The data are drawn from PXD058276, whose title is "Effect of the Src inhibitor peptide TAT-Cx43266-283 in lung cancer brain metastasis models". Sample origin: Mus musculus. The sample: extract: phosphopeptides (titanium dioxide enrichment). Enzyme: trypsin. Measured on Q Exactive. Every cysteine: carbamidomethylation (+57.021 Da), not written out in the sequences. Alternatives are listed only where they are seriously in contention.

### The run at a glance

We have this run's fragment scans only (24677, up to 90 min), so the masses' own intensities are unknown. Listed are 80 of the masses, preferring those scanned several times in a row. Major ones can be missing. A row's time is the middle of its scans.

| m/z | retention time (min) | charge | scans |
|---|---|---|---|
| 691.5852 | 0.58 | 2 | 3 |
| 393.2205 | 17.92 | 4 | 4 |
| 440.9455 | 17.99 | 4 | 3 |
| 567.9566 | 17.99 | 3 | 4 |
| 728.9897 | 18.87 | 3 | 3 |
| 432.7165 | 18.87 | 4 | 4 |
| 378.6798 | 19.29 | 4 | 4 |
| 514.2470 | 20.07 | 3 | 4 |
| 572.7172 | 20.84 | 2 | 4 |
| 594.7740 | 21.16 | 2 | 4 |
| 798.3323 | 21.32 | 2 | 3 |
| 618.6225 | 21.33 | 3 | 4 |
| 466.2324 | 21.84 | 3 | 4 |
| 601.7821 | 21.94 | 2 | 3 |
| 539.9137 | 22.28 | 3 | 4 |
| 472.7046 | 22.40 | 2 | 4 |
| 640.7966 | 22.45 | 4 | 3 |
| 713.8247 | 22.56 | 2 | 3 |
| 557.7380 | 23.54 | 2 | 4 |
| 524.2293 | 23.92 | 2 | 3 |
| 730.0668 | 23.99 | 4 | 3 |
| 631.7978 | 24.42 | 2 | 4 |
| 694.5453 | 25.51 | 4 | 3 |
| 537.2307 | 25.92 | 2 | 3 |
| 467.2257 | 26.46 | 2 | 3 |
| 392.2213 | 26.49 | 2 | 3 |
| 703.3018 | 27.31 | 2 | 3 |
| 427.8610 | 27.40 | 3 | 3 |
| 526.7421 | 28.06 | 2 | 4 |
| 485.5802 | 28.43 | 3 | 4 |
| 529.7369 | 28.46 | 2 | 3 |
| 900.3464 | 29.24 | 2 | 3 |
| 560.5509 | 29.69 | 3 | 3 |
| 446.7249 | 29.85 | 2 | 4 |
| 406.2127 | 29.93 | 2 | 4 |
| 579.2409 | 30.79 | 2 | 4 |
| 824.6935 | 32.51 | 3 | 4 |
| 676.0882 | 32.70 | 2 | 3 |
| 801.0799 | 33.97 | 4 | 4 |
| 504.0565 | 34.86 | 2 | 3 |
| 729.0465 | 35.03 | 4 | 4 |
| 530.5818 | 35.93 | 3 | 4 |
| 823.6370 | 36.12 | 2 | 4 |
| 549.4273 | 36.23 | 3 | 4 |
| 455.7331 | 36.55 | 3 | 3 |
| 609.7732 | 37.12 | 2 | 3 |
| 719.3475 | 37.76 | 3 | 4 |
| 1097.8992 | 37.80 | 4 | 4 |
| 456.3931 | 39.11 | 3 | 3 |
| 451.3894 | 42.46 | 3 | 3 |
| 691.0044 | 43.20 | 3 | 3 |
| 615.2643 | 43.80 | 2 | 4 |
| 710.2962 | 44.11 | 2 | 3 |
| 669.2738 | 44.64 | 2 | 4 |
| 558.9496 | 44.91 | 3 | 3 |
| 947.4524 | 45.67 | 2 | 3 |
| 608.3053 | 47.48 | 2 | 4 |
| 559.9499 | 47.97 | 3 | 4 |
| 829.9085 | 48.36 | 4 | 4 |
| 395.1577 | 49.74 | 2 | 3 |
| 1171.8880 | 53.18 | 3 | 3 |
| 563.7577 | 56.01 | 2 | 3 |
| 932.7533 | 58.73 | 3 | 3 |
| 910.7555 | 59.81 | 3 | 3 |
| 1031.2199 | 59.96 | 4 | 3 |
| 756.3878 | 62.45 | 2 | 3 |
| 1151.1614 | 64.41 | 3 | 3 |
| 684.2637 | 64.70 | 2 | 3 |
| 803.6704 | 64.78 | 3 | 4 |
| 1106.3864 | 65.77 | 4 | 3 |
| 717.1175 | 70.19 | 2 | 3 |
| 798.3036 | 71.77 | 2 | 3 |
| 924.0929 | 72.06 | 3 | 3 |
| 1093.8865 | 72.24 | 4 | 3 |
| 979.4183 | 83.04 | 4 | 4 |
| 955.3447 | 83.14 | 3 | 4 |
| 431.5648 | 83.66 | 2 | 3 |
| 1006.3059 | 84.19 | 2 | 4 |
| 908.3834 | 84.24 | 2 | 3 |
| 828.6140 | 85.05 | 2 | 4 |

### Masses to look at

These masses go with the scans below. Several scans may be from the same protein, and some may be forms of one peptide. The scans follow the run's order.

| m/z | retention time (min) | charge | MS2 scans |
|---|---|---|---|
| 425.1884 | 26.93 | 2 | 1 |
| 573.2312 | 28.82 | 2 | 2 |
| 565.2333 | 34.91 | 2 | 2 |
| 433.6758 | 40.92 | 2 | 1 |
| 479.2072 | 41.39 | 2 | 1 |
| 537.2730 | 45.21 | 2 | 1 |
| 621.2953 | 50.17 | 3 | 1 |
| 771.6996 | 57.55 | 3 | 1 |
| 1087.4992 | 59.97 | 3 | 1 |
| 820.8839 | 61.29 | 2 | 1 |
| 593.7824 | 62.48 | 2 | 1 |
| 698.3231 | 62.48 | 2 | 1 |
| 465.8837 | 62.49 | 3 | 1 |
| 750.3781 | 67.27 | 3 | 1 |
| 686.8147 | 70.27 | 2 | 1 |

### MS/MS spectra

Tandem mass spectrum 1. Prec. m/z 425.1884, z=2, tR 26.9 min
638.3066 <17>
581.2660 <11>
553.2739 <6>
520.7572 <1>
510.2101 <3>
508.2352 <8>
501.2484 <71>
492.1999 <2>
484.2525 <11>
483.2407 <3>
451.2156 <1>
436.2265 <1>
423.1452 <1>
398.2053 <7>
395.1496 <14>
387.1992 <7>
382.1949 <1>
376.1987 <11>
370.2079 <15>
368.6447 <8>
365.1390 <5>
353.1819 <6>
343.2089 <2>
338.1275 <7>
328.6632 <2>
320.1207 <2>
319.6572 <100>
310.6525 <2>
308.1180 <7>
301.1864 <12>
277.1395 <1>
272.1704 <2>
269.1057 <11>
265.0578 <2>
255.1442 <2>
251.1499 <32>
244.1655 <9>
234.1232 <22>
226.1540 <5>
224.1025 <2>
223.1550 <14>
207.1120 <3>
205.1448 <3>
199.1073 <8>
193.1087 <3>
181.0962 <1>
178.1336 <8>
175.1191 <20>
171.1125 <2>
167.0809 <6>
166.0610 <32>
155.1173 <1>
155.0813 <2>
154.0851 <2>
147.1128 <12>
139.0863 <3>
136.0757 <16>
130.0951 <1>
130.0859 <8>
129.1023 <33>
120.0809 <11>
Best candidate: IHMS(ph)GPK, probability 99%
Source protein: AHNAK nucleoprotein (Ahnak, E9Q616)
Fragment annotation: 319.6572 is y6-H3PO4^2, 501.2484 is y5-H3PO4, 129.1023 is y1-H2O, 251.1499 is b2, 638.3066 is y6-H3PO4, 370.2079 is y4-H3PO4, 223.1550 is a2, 147.1128 is y1, 301.1864 is y3, 376.1987 is precursor-H3PO4^2, 269.1057 is HM internal, 244.1655 is y2, 368.6447 is y6^2, 130.0859 is y1-NH3, 508.2352 is b5-H3PO4, 226.1540 is y2-H2O, 155.0813 is GP internal, 451.2156 is b4-H3PO4, 382.1949 is b3

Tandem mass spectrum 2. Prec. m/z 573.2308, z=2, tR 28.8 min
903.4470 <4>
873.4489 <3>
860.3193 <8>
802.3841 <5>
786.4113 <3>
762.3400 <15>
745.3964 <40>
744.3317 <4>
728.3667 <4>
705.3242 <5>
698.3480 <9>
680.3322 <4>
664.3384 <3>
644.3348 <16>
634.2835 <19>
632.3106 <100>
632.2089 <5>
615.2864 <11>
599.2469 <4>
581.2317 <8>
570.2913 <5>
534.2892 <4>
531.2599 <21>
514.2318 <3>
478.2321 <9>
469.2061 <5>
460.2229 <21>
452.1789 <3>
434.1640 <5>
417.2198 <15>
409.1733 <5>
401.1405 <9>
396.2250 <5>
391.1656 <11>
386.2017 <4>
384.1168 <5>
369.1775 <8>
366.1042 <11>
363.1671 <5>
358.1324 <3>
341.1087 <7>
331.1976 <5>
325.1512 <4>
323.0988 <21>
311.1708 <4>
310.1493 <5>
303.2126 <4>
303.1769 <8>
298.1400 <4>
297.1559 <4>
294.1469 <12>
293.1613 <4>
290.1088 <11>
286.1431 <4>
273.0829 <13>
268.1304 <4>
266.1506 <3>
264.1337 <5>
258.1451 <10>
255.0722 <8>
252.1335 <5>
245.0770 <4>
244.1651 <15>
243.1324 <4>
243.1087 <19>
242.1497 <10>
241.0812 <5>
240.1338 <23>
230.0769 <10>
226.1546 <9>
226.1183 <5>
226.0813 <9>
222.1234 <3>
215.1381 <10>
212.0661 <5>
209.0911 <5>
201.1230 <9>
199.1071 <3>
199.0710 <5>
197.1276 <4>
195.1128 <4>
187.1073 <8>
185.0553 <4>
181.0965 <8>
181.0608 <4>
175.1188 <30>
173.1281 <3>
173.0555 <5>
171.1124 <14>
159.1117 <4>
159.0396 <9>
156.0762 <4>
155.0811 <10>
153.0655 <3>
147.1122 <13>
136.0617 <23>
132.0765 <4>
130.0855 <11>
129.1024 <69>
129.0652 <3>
Best candidate: GDLGASS(ph)PSM(ox)K, probability 60%; GDLGAS(ph)SPSM(ox)K, probability 25%
Source protein: AHNAK nucleoprotein (Ahnak, E9Q616)
Fragment annotation, taking the likeliest candidate: 129.1024 is y1-H2O, 460.2229 is y4-H2O, 634.2835 is y6-H3PO4, 762.3400 is y8-H3PO4, 147.1122 is y1, 294.1469 is y2, 130.0855 is y1-NH3, 258.1451 is a3, 478.2321 is y4, 581.2317 is y5-CH4SO, 860.3193 is y8, 173.0555 is b2, 705.3242 is y7-H3PO4, 363.1671 is y3-H2O, 268.1304 is b3-H2O, 325.1512 is b4-H2O, 286.1431 is b3

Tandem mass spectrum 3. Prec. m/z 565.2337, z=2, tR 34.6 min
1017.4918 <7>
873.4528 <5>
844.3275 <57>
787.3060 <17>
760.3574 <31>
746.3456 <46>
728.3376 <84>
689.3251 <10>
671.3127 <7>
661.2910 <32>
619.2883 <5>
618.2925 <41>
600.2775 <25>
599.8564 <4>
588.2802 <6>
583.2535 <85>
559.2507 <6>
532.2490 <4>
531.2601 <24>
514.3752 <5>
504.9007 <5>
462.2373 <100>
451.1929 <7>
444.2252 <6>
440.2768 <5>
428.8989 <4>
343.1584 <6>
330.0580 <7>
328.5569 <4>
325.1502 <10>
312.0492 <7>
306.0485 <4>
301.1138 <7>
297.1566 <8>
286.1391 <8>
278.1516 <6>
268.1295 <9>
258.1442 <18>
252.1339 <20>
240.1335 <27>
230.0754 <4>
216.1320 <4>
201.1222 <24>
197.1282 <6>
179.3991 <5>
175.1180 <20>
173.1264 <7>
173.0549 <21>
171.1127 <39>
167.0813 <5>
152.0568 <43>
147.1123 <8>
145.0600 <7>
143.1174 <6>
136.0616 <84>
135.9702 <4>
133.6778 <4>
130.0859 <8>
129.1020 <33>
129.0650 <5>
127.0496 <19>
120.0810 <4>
Best candidate: GDLGASS(ph)PSMK, probability 98%
Source protein: AHNAK nucleoprotein (Ahnak, E9Q616)
Fragment annotation: 462.2373 is y4, 844.3275 is y8, 746.3456 is y8-H3PO4, 618.2925 is y6-H3PO4, 129.1020 is y1-H2O, 531.2601 is y5-H3PO4, 173.0549 is b2, 258.1442 is a3, 787.3060 is y7, 689.3251 is y7-H3PO4, 325.1502 is b4-H2O, 268.1295 is b3-H2O, 286.1391 is b3, 130.0859 is y1-NH3, 147.1123 is y1, 145.0600 is a2, 444.2252 is y4-H2O, 278.1516 is y2, 343.1584 is b4

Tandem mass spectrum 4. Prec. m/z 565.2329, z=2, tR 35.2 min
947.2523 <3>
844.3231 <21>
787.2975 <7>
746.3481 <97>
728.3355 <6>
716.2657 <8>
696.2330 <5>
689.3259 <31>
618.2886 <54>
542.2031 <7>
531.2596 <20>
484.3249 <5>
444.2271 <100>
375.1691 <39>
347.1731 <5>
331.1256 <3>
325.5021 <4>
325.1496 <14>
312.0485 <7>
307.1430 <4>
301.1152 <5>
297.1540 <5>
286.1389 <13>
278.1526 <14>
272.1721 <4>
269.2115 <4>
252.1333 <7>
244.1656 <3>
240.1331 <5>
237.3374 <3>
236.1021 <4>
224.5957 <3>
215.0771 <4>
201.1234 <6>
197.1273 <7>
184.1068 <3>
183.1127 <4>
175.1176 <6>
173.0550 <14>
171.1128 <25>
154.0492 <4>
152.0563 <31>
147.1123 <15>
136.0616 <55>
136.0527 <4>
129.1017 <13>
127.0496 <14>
Same precursor as scan 3. A modification may sit on another residue here, which would move the fragments between the two sites. Recurring here: scan 3's b2, b3, y1, y2, y7 and y8.
Best candidate: GDLGASSPS(ph)MK, probability 99%
Source protein: AHNAK nucleoprotein (Ahnak, E9Q616)
Fragment annotation: 444.2271 is y4-H3PO4, 746.3481 is y8-H3PO4, 618.2886 is y6-H3PO4, 689.3259 is y7-H3PO4, 171.1128 is LG internal, 844.3231 is y8, 531.2596 is y5-H3PO4, 147.1123 is y1, 325.1496 is b4-H2O, 173.0550 is b2, 278.1526 is y2, 129.1017 is y1-H2O, 286.1389 is b3, 716.2657 is y6, 542.2031 is y4, 787.2975 is y7, 347.1731 is y3-H3PO4

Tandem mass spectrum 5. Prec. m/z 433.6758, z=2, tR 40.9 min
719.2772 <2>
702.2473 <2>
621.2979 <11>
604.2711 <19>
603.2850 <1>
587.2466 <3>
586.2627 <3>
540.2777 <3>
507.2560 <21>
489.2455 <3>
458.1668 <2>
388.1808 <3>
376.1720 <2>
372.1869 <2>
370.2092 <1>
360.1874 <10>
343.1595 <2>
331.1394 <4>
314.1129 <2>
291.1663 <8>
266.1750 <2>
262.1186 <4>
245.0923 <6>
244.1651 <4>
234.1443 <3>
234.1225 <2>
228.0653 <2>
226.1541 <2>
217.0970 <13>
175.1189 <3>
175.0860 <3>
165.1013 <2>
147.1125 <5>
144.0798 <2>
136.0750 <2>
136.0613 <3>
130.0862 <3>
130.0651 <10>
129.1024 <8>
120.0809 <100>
Best candidate: FNFS(ph)GSK, probability 99%
Source protein: AHNAK nucleoprotein (Ahnak, E9Q616)
Fragment annotation: 120.0809 is imm F, 507.2560 is y5-H3PO4, 621.2979 is y6-H3PO4, 360.1874 is y4-H3PO4, 129.1024 is y1-H2O, 291.1663 is y3, 245.0923 is b2-NH3, 147.1125 is y1, 262.1186 is b2, 130.0862 is y1-NH3, 234.1443 is y2, 458.1668 is y4, 702.2473 is y6-NH3, 234.1225 is a2, 719.2772 is y6

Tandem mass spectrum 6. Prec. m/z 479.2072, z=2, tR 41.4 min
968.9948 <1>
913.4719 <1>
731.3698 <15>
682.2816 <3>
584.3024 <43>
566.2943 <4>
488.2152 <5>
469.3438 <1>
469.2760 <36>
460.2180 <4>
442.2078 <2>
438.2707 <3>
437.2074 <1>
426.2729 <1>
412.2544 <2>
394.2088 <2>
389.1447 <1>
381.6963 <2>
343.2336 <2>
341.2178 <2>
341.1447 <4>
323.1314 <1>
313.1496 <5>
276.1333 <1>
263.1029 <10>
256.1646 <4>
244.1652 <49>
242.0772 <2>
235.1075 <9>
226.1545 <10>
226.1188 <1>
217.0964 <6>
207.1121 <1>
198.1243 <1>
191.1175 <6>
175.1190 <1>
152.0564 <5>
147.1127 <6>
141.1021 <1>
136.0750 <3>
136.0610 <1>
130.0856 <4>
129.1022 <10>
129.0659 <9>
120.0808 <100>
Best candidate: GAFDGS(ph)VPK, probability 99%
Source protein: AHNAK nucleoprotein (Ahnak, E9Q616)
Fragment annotation: 120.0808 is imm F, 244.1652 is y2, 584.3024 is y6-H3PO4, 469.2760 is y5-H3PO4, 731.3698 is y7-H3PO4, 129.1022 is y1-H2O, 226.1545 is y2-H2O, 263.1029 is FD internal, 129.0659 is b2, 235.1075 is FD-CO internal, 147.1127 is y1, 130.0856 is y1-NH3, 682.2816 is y6, 412.2544 is y4-H3PO4, 343.2336 is y3, 276.1333 is b3

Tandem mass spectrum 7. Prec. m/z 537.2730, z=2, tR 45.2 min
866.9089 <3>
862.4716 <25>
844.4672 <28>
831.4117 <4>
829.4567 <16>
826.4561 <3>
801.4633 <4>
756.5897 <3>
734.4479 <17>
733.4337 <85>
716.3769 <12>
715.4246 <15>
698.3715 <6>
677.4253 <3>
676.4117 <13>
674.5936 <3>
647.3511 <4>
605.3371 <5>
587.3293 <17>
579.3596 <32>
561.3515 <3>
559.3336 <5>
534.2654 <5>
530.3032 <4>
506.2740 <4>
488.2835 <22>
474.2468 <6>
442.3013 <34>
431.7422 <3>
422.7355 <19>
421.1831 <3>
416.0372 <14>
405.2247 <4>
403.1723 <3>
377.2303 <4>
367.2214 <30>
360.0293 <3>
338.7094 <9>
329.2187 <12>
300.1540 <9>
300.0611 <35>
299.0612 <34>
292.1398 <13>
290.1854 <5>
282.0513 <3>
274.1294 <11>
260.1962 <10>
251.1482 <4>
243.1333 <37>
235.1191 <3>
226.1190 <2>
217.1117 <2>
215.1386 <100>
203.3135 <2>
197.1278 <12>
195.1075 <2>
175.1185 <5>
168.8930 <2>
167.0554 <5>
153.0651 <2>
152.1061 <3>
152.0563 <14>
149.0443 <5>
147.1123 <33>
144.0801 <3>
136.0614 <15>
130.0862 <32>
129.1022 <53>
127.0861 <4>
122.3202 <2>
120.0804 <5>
Best candidate: LEGPHLS(ph)LK, probability 99%
Source protein: AHNAK nucleoprotein (Ahnak, E9Q616)
Fragment annotation: 215.1386 is a2, 733.4337 is y7-H3PO4, 129.1022 is y1-H2O, 243.1333 is b2, 442.3013 is y4-H3PO4, 147.1123 is y1, 579.3596 is y5-H3PO4, 130.0862 is y1-NH3, 367.2214 is y7-H3PO4^2, 862.4716 is y8-H3PO4, 488.2835 is precursor-H3PO4^2, 829.4567 is b8-H3PO4, 292.1398 is GPH internal, 676.4117 is y6-H3PO4, 329.2187 is y3-H3PO4, 716.3769 is b7-H3PO4, 260.1962 is y2, 338.7094 is y6-H3PO4^2, 300.1540 is b3, 290.1854 is y5-H3PO4^2, 534.2654 is b5, 831.4117 is y7, 647.3511 is b6, 251.1482 is HL internal, 405.2247 is GPHL internal, 506.2740 is a5, 235.1191 is PH internal, 421.1831 is EGPH internal, 431.7422 is y8-H3PO4^2

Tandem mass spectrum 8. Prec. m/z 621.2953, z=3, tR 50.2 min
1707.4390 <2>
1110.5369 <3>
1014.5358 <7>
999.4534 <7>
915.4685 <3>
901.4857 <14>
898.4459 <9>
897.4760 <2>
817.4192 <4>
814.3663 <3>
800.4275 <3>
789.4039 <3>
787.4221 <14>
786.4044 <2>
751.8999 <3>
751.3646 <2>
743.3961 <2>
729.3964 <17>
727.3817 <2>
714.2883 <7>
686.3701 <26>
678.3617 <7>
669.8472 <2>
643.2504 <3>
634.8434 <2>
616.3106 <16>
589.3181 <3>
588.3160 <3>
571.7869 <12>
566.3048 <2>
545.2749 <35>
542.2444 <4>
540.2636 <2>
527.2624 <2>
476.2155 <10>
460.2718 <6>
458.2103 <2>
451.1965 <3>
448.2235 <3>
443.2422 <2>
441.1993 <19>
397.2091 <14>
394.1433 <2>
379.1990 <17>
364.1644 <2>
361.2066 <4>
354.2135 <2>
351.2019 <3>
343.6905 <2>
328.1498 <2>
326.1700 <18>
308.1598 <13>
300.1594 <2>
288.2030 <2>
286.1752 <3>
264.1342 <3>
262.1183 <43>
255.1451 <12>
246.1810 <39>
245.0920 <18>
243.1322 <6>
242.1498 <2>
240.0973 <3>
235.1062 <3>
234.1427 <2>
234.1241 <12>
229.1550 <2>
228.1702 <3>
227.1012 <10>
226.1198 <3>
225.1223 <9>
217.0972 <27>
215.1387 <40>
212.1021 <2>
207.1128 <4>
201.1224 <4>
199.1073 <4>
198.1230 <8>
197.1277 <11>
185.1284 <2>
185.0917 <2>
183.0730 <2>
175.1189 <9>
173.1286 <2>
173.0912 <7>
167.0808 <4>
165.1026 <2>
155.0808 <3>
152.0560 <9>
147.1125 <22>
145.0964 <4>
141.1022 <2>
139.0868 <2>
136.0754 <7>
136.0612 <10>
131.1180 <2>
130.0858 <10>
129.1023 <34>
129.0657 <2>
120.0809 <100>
Best candidate: FNFSGS(ph)KVQTPEVDVK, probability 80%; FNFS(ph)GSKVQTPEVDVK, probability 20%
Source protein: AHNAK nucleoprotein (Ahnak, E9Q616)
Fragment annotation, taking the likeliest candidate: 120.0809 is imm F, 262.1183 is b2, 246.1810 is y2, 129.1023 is y1-H2O, 686.3701 is y6, 147.1125 is y1, 441.1993 is PEVD internal, 326.1700 is PEV internal, 245.0920 is b2-NH3, 787.4221 is y7, 308.1598 is PEV-H2O internal, 234.1241 is a2, 130.0858 is y1-NH3, 898.4459 is y8-NH3, 1014.5358 is y9, 678.3617 is y13-H3PO4^2, 460.2718 is y4, 361.2066 is y3, 915.4685 is y8, 589.3181 is y5, 751.8999 is y14-H3PO4^2, 228.1702 is y2-H2O, 229.1550 is y2-NH3, 897.4760 is y8-H2O, 634.8434 is y12-H3PO4^2, 328.1498 is TPE internal, 343.6905 is y6^2, 540.2636 is PEVDV internal, 443.2422 is y4-NH3

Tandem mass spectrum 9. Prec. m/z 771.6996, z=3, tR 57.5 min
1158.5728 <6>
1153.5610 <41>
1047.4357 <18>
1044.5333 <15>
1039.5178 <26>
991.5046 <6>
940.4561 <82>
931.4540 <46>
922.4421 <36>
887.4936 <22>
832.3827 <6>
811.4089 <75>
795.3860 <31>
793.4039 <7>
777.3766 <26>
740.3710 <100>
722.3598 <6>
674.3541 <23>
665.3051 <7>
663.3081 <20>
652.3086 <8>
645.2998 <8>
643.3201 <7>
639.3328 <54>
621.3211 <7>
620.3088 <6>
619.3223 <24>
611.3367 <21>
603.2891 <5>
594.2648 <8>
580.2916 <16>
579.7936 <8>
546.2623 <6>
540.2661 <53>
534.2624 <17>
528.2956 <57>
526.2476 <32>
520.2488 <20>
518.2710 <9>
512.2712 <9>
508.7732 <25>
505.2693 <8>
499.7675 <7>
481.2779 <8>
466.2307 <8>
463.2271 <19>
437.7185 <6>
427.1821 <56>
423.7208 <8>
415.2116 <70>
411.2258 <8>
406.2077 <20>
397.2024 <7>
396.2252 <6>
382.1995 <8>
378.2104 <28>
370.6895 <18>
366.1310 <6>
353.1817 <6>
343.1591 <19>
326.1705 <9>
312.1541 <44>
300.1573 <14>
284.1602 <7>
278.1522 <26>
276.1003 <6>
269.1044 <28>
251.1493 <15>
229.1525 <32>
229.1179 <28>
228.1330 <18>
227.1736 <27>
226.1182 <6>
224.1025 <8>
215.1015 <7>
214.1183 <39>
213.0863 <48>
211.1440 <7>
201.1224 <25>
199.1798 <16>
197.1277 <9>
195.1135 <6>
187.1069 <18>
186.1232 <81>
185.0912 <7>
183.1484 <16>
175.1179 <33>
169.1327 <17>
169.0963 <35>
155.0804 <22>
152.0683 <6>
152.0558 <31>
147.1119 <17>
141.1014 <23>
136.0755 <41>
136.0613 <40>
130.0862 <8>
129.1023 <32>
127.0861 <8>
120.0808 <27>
Best candidate: VPDVDISS(ph)PGINVEAPDIHMK, probability 75%; VPDVDIS(ph)SPGINVEAPDIHMK, probability 25%
Source protein: AHNAK nucleoprotein (Ahnak, E9Q616)
Fragment annotation, taking the likeliest candidate: 740.3710 is y6, 940.4561 is y8, 811.4089 is y7, 415.2116 is y3, 528.2956 is y4, 427.1821 is PDVD internal, 639.3328 is b6, 540.2661 is PDVDI internal, 312.1541 is b3, 1153.5610 is y10, 922.4421 is y8-H2O, 526.2476 is b5, 129.1023 is y1-H2O, 795.3860 is b8-H3PO4, 278.1522 is y2, 1039.5178 is y9, 611.3367 is a6, 406.2077 is y7^2, 343.1591 is NVE internal, 463.2271 is PDIH internal, 370.6895 is y6^2, 1047.4357 is b10, 147.1119 is y1, 169.1327 is a2, 197.1277 is b2, 326.1705 is PDI internal, 594.2648 is PDIHM internal, 411.2258 is b4, 130.0862 is y1-NH3, 481.2779 is PGINV internal, 284.1602 is a3, 643.3201 is y5, 793.4039 is y7-H2O, 397.2024 is y7-H2O^2, 621.3211 is b6-H2O, 722.3598 is y6-H2O

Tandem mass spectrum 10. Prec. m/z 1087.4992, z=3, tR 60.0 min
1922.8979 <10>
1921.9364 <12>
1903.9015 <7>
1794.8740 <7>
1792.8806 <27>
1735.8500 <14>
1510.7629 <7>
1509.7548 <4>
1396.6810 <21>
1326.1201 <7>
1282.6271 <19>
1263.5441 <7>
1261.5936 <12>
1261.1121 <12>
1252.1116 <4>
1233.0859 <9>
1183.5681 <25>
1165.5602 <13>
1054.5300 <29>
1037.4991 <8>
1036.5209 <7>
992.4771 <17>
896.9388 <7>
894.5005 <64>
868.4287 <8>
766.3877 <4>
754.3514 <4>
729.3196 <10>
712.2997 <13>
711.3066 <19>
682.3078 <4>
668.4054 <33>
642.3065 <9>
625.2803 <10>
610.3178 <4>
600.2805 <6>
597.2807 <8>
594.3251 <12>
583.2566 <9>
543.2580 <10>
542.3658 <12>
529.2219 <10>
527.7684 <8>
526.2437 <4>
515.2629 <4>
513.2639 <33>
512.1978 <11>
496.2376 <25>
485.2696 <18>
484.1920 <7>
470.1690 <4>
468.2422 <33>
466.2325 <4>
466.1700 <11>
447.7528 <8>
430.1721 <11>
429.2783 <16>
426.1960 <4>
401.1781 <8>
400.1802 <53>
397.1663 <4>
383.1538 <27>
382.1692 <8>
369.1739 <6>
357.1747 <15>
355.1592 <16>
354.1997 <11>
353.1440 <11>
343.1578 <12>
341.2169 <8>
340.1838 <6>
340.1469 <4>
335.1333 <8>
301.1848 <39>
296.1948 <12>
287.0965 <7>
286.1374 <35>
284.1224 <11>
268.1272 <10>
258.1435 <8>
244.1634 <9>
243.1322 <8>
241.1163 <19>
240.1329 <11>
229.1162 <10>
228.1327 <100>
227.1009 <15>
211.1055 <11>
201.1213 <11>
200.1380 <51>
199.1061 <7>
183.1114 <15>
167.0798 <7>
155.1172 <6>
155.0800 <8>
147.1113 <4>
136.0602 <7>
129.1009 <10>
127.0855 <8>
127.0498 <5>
Best candidate: GDINIEGPSMNIEGPELNVECPEGS(ph)LKGPK, probability 99%
Source protein: AHNAK nucleoprotein (Ahnak, E9Q616)
Fragment annotation: 228.1327 is IN internal, 894.5005 is y9-H3PO4, 400.1802 is b4, 200.1380 is IN-CO internal, 301.1848 is y3, 286.1374 is b3, 668.4054 is y7-H3PO4, 513.2639 is b5, 1054.5300 is y10-H3PO4, 383.1538 is b4-NH3, 1792.8806 is y17-H3PO4, 496.2376 is b5-NH3, 1183.5681 is y11-H3PO4, 1396.6810 is y13-H3PO4, 1282.6271 is y12-H3PO4, 485.2696 is a5, 992.4771 is y9, 429.2783 is y4, 357.1747 is NIE internal, 227.1009 is PE internal, 1735.8500 is y16-H3PO4, 1261.1121 is y24-H3PO4^2, 343.1578 is DIN internal, 542.3658 is y5, 1921.9364 is y18-H3PO4, 430.1721 is PSMN internal, 284.1224 is EGP internal, 201.1213 is DI-CO internal, 129.1009 is y1-H2O, 229.1162 is DI internal, 543.2580 is PSMNI internal, 625.2803 is b6-NH3, 268.1272 is b3-H2O, 244.1634 is y2, 642.3065 is b6, 447.7528 is y9-H3PO4^2, 155.0800 is GP internal, 243.1322 is IE internal, 382.1692 is b4-H2O, 527.7684 is y10-H3PO4^2, 127.0855 is GP-CO internal, 868.4287 is y16-H3PO4^2, 258.1435 is a3, 341.2169 is INI internal, 199.1061 is PE-CO internal, 1510.7629 is y14-H3PO4 13C, 1263.5441 is y11-H2O, 896.9388 is y17-H3PO4^2, 340.1838 is PEL internal, 1509.7548 is y14-H3PO4, 766.3877 is y7, 682.3078 is b7-NH3, 147.1113 is y1

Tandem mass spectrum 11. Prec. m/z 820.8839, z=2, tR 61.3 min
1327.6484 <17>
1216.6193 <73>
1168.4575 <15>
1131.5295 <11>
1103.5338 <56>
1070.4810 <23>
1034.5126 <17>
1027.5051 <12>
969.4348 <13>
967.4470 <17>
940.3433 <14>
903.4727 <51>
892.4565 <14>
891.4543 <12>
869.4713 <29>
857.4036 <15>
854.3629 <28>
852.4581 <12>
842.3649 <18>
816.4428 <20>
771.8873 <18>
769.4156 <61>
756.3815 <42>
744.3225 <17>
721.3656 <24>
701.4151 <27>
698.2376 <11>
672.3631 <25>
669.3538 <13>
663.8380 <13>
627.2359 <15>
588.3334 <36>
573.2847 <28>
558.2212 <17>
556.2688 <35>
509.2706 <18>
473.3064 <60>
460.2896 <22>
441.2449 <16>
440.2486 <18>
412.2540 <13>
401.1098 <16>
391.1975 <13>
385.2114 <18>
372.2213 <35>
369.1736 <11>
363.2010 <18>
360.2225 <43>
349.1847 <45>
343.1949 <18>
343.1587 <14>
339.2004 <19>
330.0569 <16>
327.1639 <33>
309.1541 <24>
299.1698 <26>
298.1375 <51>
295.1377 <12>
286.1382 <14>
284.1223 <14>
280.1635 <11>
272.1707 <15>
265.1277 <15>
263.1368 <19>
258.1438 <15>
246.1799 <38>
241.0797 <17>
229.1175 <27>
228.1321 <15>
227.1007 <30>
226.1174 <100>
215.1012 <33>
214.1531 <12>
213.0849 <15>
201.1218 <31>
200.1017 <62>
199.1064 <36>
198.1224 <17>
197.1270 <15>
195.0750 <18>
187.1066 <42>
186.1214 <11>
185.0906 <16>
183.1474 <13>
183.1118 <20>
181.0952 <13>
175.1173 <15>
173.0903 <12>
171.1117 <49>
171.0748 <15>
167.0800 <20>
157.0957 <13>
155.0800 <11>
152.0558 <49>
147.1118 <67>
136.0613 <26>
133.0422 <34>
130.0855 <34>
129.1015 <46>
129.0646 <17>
Best candidate: TPQIS(ph)MSDIDLNVK, probability 99%
Source protein: AHNAK nucleoprotein (Ahnak, E9Q616)
Fragment annotation: 1216.6193 is y11-H3PO4, 147.1118 is y1, 473.3064 is y4, 1103.5338 is y10-H3PO4, 903.4727 is y8, 171.1117 is a2, 129.1015 is y1-H2O, 360.2225 is y3, 246.1799 is y2, 588.3334 is y5, 199.1064 is b2, 130.0855 is y1-NH3, 327.1639 is b3, 701.4151 is y6, 299.1698 is a3, 309.1541 is b3-H2O, 721.3656 is y13-H3PO4^2, 1070.4810 is b10-H3PO4, 816.4428 is y7, 339.2004 is PQI internal, 343.1949 is y3-NH3, 771.8873 is precursor-H3PO4^2, 842.3649 is b8-H3PO4, 509.2706 is b5-H3PO4, 440.2486 is b4, 1034.5126 is y9, 1168.4575 is b10, 343.1587 is DLN internal, 940.3433 is b8, 412.2540 is a4, 181.0952 is b2-H2O

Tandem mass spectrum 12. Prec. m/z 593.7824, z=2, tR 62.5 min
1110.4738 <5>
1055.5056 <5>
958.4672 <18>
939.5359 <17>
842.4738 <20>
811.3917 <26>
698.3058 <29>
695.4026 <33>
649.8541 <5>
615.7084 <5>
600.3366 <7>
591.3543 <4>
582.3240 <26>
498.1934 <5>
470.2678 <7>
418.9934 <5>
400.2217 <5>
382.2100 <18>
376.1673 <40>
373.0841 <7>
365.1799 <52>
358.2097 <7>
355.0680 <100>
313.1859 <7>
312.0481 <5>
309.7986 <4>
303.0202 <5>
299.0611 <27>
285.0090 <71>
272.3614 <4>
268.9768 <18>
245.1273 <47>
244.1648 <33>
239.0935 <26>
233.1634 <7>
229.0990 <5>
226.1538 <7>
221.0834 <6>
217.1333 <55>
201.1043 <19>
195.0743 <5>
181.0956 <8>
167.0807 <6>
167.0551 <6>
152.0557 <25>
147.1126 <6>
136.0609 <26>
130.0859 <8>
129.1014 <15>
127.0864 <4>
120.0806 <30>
Best candidate: MPFLSISS(ph)PK, probability 90%; MPFLSIS(ph)SPK, probability 10%
Source protein: AHNAK nucleoprotein (Ahnak, E9Q616)
Fragment annotation, taking the likeliest candidate: 376.1673 is b3, 244.1648 is y2, 120.0806 is imm F, 698.3058 is y6, 811.3917 is y7, 201.1043 is a2, 958.4672 is y8, 129.1014 is y1-H2O, 130.0859 is y1-NH3, 226.1538 is y2-H2O, 600.3366 is y6-H3PO4, 358.2097 is PFL internal, 313.1859 is y3-H3PO4, 147.1126 is y1, 400.2217 is y4-H3PO4, 498.1934 is y4, 229.0990 is b2, 1055.5056 is y9

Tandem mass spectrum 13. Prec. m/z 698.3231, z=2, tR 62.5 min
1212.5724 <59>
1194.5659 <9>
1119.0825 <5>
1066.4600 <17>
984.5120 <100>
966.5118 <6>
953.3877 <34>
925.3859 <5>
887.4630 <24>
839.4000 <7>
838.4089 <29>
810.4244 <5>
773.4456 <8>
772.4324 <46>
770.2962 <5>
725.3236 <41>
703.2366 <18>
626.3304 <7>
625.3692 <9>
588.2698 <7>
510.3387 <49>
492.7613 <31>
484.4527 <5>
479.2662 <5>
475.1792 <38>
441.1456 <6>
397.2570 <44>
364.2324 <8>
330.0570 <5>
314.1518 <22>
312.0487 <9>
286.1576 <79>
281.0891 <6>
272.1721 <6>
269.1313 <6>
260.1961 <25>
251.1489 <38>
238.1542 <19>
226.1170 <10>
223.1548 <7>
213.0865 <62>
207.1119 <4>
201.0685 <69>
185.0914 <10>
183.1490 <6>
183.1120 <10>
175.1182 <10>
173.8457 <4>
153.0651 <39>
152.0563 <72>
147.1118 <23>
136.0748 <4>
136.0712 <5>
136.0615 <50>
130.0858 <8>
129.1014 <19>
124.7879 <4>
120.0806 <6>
Best candidate: IS(ph)MPDFDLHLK, probability 99%
Source protein: AHNAK nucleoprotein (Ahnak, E9Q616)
Fragment annotation: 984.5120 is y8, 510.3387 is y4, 772.4324 is y6, 397.2570 is y3, 725.3236 is PDFDLH internal, 475.1792 is PDFD internal, 492.7613 is y8^2, 260.1961 is y2, 887.4630 is y7, 147.1118 is y1, 314.1518 is b3-H3PO4, 129.1014 is y1-H2O, 183.1120 is b2-H3PO4, 625.3692 is y5, 364.2324 is LHL internal, 130.0858 is y1-NH3, 120.0806 is imm F, 966.5118 is y8-H2O, 281.0891 is b2

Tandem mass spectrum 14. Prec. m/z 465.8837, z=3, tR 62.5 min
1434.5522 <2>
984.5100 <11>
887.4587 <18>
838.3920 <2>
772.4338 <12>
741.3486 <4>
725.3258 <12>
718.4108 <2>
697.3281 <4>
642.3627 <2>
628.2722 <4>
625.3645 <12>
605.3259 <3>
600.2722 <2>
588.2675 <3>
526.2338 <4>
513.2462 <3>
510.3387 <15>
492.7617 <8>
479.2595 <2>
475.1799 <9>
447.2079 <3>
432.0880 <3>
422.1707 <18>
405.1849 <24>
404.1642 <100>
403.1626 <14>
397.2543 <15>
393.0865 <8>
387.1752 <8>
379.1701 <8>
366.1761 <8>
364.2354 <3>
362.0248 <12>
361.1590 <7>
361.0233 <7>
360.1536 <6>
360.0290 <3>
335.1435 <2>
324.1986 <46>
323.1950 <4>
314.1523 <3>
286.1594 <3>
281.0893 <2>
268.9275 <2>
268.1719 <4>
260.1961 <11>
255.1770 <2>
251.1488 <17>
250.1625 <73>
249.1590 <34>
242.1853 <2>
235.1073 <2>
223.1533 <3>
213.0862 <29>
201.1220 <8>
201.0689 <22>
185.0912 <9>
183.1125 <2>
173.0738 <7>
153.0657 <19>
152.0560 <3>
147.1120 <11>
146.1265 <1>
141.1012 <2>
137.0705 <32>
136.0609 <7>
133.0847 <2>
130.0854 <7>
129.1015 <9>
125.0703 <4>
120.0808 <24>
Same neutral mass as scan 13, at another charge and at about the same time. Recurring here: scan 13's y2, y3, y4, y5, y6, y7, y8 and y8^2.
Best candidate: IS(ph)MPDFDLHLK, probability 99%
Source protein: AHNAK nucleoprotein (Ahnak, E9Q616)
Fragment annotation: 120.0808 is imm F, 887.4587 is y7, 510.3387 is y4, 397.2543 is y3, 625.3645 is y5, 772.4338 is y6, 260.1961 is y2, 984.5100 is y8, 147.1120 is y1, 129.1015 is y1-H2O, 492.7617 is y8^2, 130.0854 is y1-NH3, 526.2338 is b5-H3PO4, 314.1523 is b3-H3PO4, 183.1125 is b2-H3PO4, 242.1853 is y2-H2O, 281.0893 is b2

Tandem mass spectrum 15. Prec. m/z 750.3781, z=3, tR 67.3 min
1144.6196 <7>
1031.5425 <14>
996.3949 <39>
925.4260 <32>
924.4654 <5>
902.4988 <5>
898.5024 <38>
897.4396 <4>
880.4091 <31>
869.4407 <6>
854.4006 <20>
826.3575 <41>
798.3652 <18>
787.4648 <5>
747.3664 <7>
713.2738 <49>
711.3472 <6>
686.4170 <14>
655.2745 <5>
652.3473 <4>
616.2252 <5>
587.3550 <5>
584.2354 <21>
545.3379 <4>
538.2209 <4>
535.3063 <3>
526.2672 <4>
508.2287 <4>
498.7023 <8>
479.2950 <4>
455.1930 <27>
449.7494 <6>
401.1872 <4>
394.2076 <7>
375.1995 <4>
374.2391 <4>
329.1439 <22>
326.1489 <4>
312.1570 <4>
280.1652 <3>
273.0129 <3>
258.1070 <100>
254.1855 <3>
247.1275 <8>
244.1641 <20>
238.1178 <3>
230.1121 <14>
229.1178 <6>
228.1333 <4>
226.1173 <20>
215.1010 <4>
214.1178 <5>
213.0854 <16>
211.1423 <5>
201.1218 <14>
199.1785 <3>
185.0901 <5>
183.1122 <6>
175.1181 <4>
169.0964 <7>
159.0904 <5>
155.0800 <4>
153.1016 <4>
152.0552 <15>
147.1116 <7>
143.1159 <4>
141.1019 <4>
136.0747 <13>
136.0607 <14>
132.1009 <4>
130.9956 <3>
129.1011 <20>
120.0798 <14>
Best candidate: APSFSVSAPQVS(ph)IPDVNVNLK, probability 85%
Source protein: AHNAK nucleoprotein (Ahnak, E9Q616)
Fragment annotation: 898.5024 is y8, 129.1011 is y1-H2O, 120.0798 is imm F, 686.4170 is y6, 147.1116 is y1, 169.0964 is b2, 747.3664 is b8, 449.7494 is y8^2, 587.3550 is y5, 374.2391 is y3, 228.1333 is a3, 141.1019 is a2, 238.1178 is b3-H2O

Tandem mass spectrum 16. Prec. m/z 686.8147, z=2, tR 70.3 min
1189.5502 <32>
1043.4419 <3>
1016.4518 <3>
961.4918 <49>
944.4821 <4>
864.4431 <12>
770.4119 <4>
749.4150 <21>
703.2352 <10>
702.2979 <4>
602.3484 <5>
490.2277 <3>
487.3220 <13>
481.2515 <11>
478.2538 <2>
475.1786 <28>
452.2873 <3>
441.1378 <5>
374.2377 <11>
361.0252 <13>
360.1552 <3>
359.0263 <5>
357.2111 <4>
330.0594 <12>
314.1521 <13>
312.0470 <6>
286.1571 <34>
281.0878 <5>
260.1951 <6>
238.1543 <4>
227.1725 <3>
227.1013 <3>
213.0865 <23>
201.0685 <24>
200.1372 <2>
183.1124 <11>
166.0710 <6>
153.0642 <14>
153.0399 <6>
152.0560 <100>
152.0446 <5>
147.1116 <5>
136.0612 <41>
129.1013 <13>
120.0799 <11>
Best candidate: IS(ph)MPDFDLNLK, probability 99%
Source protein: AHNAK nucleoprotein (Ahnak, E9Q616)
Fragment annotation: 961.4918 is y8, 475.1786 is PDFD internal, 749.4150 is y6, 487.3220 is y4, 314.1521 is b3-H3PO4, 129.1013 is y1-H2O, 864.4431 is y7, 374.2377 is y3, 481.2515 is y8^2, 183.1124 is b2-H3PO4, 120.0799 is imm F, 260.1951 is y2, 602.3484 is y5, 147.1116 is y1, 281.0878 is b2, 357.2111 is y3-NH3, 360.1552 is PDF internal, 490.2277 is FDLN internal

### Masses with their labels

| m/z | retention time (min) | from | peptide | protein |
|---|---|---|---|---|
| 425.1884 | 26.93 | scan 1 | IHMS(ph)GPK | Ahnak |
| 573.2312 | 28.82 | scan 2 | GDLGASS(ph)PSM(ox)K (site uncertain) | Ahnak |
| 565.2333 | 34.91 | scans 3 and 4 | GDLGASSPS(ph)MK | Ahnak |
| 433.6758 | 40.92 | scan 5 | FNFS(ph)GSK | Ahnak |
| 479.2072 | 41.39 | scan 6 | GAFDGS(ph)VPK | Ahnak |
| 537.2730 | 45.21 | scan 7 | LEGPHLS(ph)LK | Ahnak |
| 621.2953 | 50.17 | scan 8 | FNFSGS(ph)KVQTPEVDVK (site uncertain) | Ahnak |
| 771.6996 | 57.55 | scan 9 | VPDVDISS(ph)PGINVEAPDIHMK (site uncertain) | Ahnak |
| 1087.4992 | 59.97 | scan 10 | GDINIEGPSMNIEGPELNVECPEGS(ph)LKGPK | Ahnak |
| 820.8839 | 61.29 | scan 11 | TPQIS(ph)MSDIDLNVK | Ahnak |
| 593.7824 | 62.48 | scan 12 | MPFLSISS(ph)PK (site uncertain) | Ahnak |
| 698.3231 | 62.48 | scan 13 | IS(ph)MPDFDLHLK | Ahnak |
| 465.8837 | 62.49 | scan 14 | IS(ph)MPDFDLHLK | Ahnak |
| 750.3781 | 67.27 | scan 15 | APSFSVSAPQVS(ph)IPDVNVNLK | Ahnak |
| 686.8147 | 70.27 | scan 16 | IS(ph)MPDFDLNLK | Ahnak |

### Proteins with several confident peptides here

- Scans 1, 2, 3, 4, 5, 6, 7, 8, 9, 10, 11, 12, 13, 14, 15 and 16: 13 peptides of AHNAK nucleoprotein (Ahnak, E9Q616). These scans cover residues 2437-2447, 3085-3100, 3133-3142, 3229-3258, 4237-4247, 4294-4307, 4643-4651, 4808-4814, 4899-4919, 4964-4984, 5053-5061 and 5093-5103 of its 5656 residues.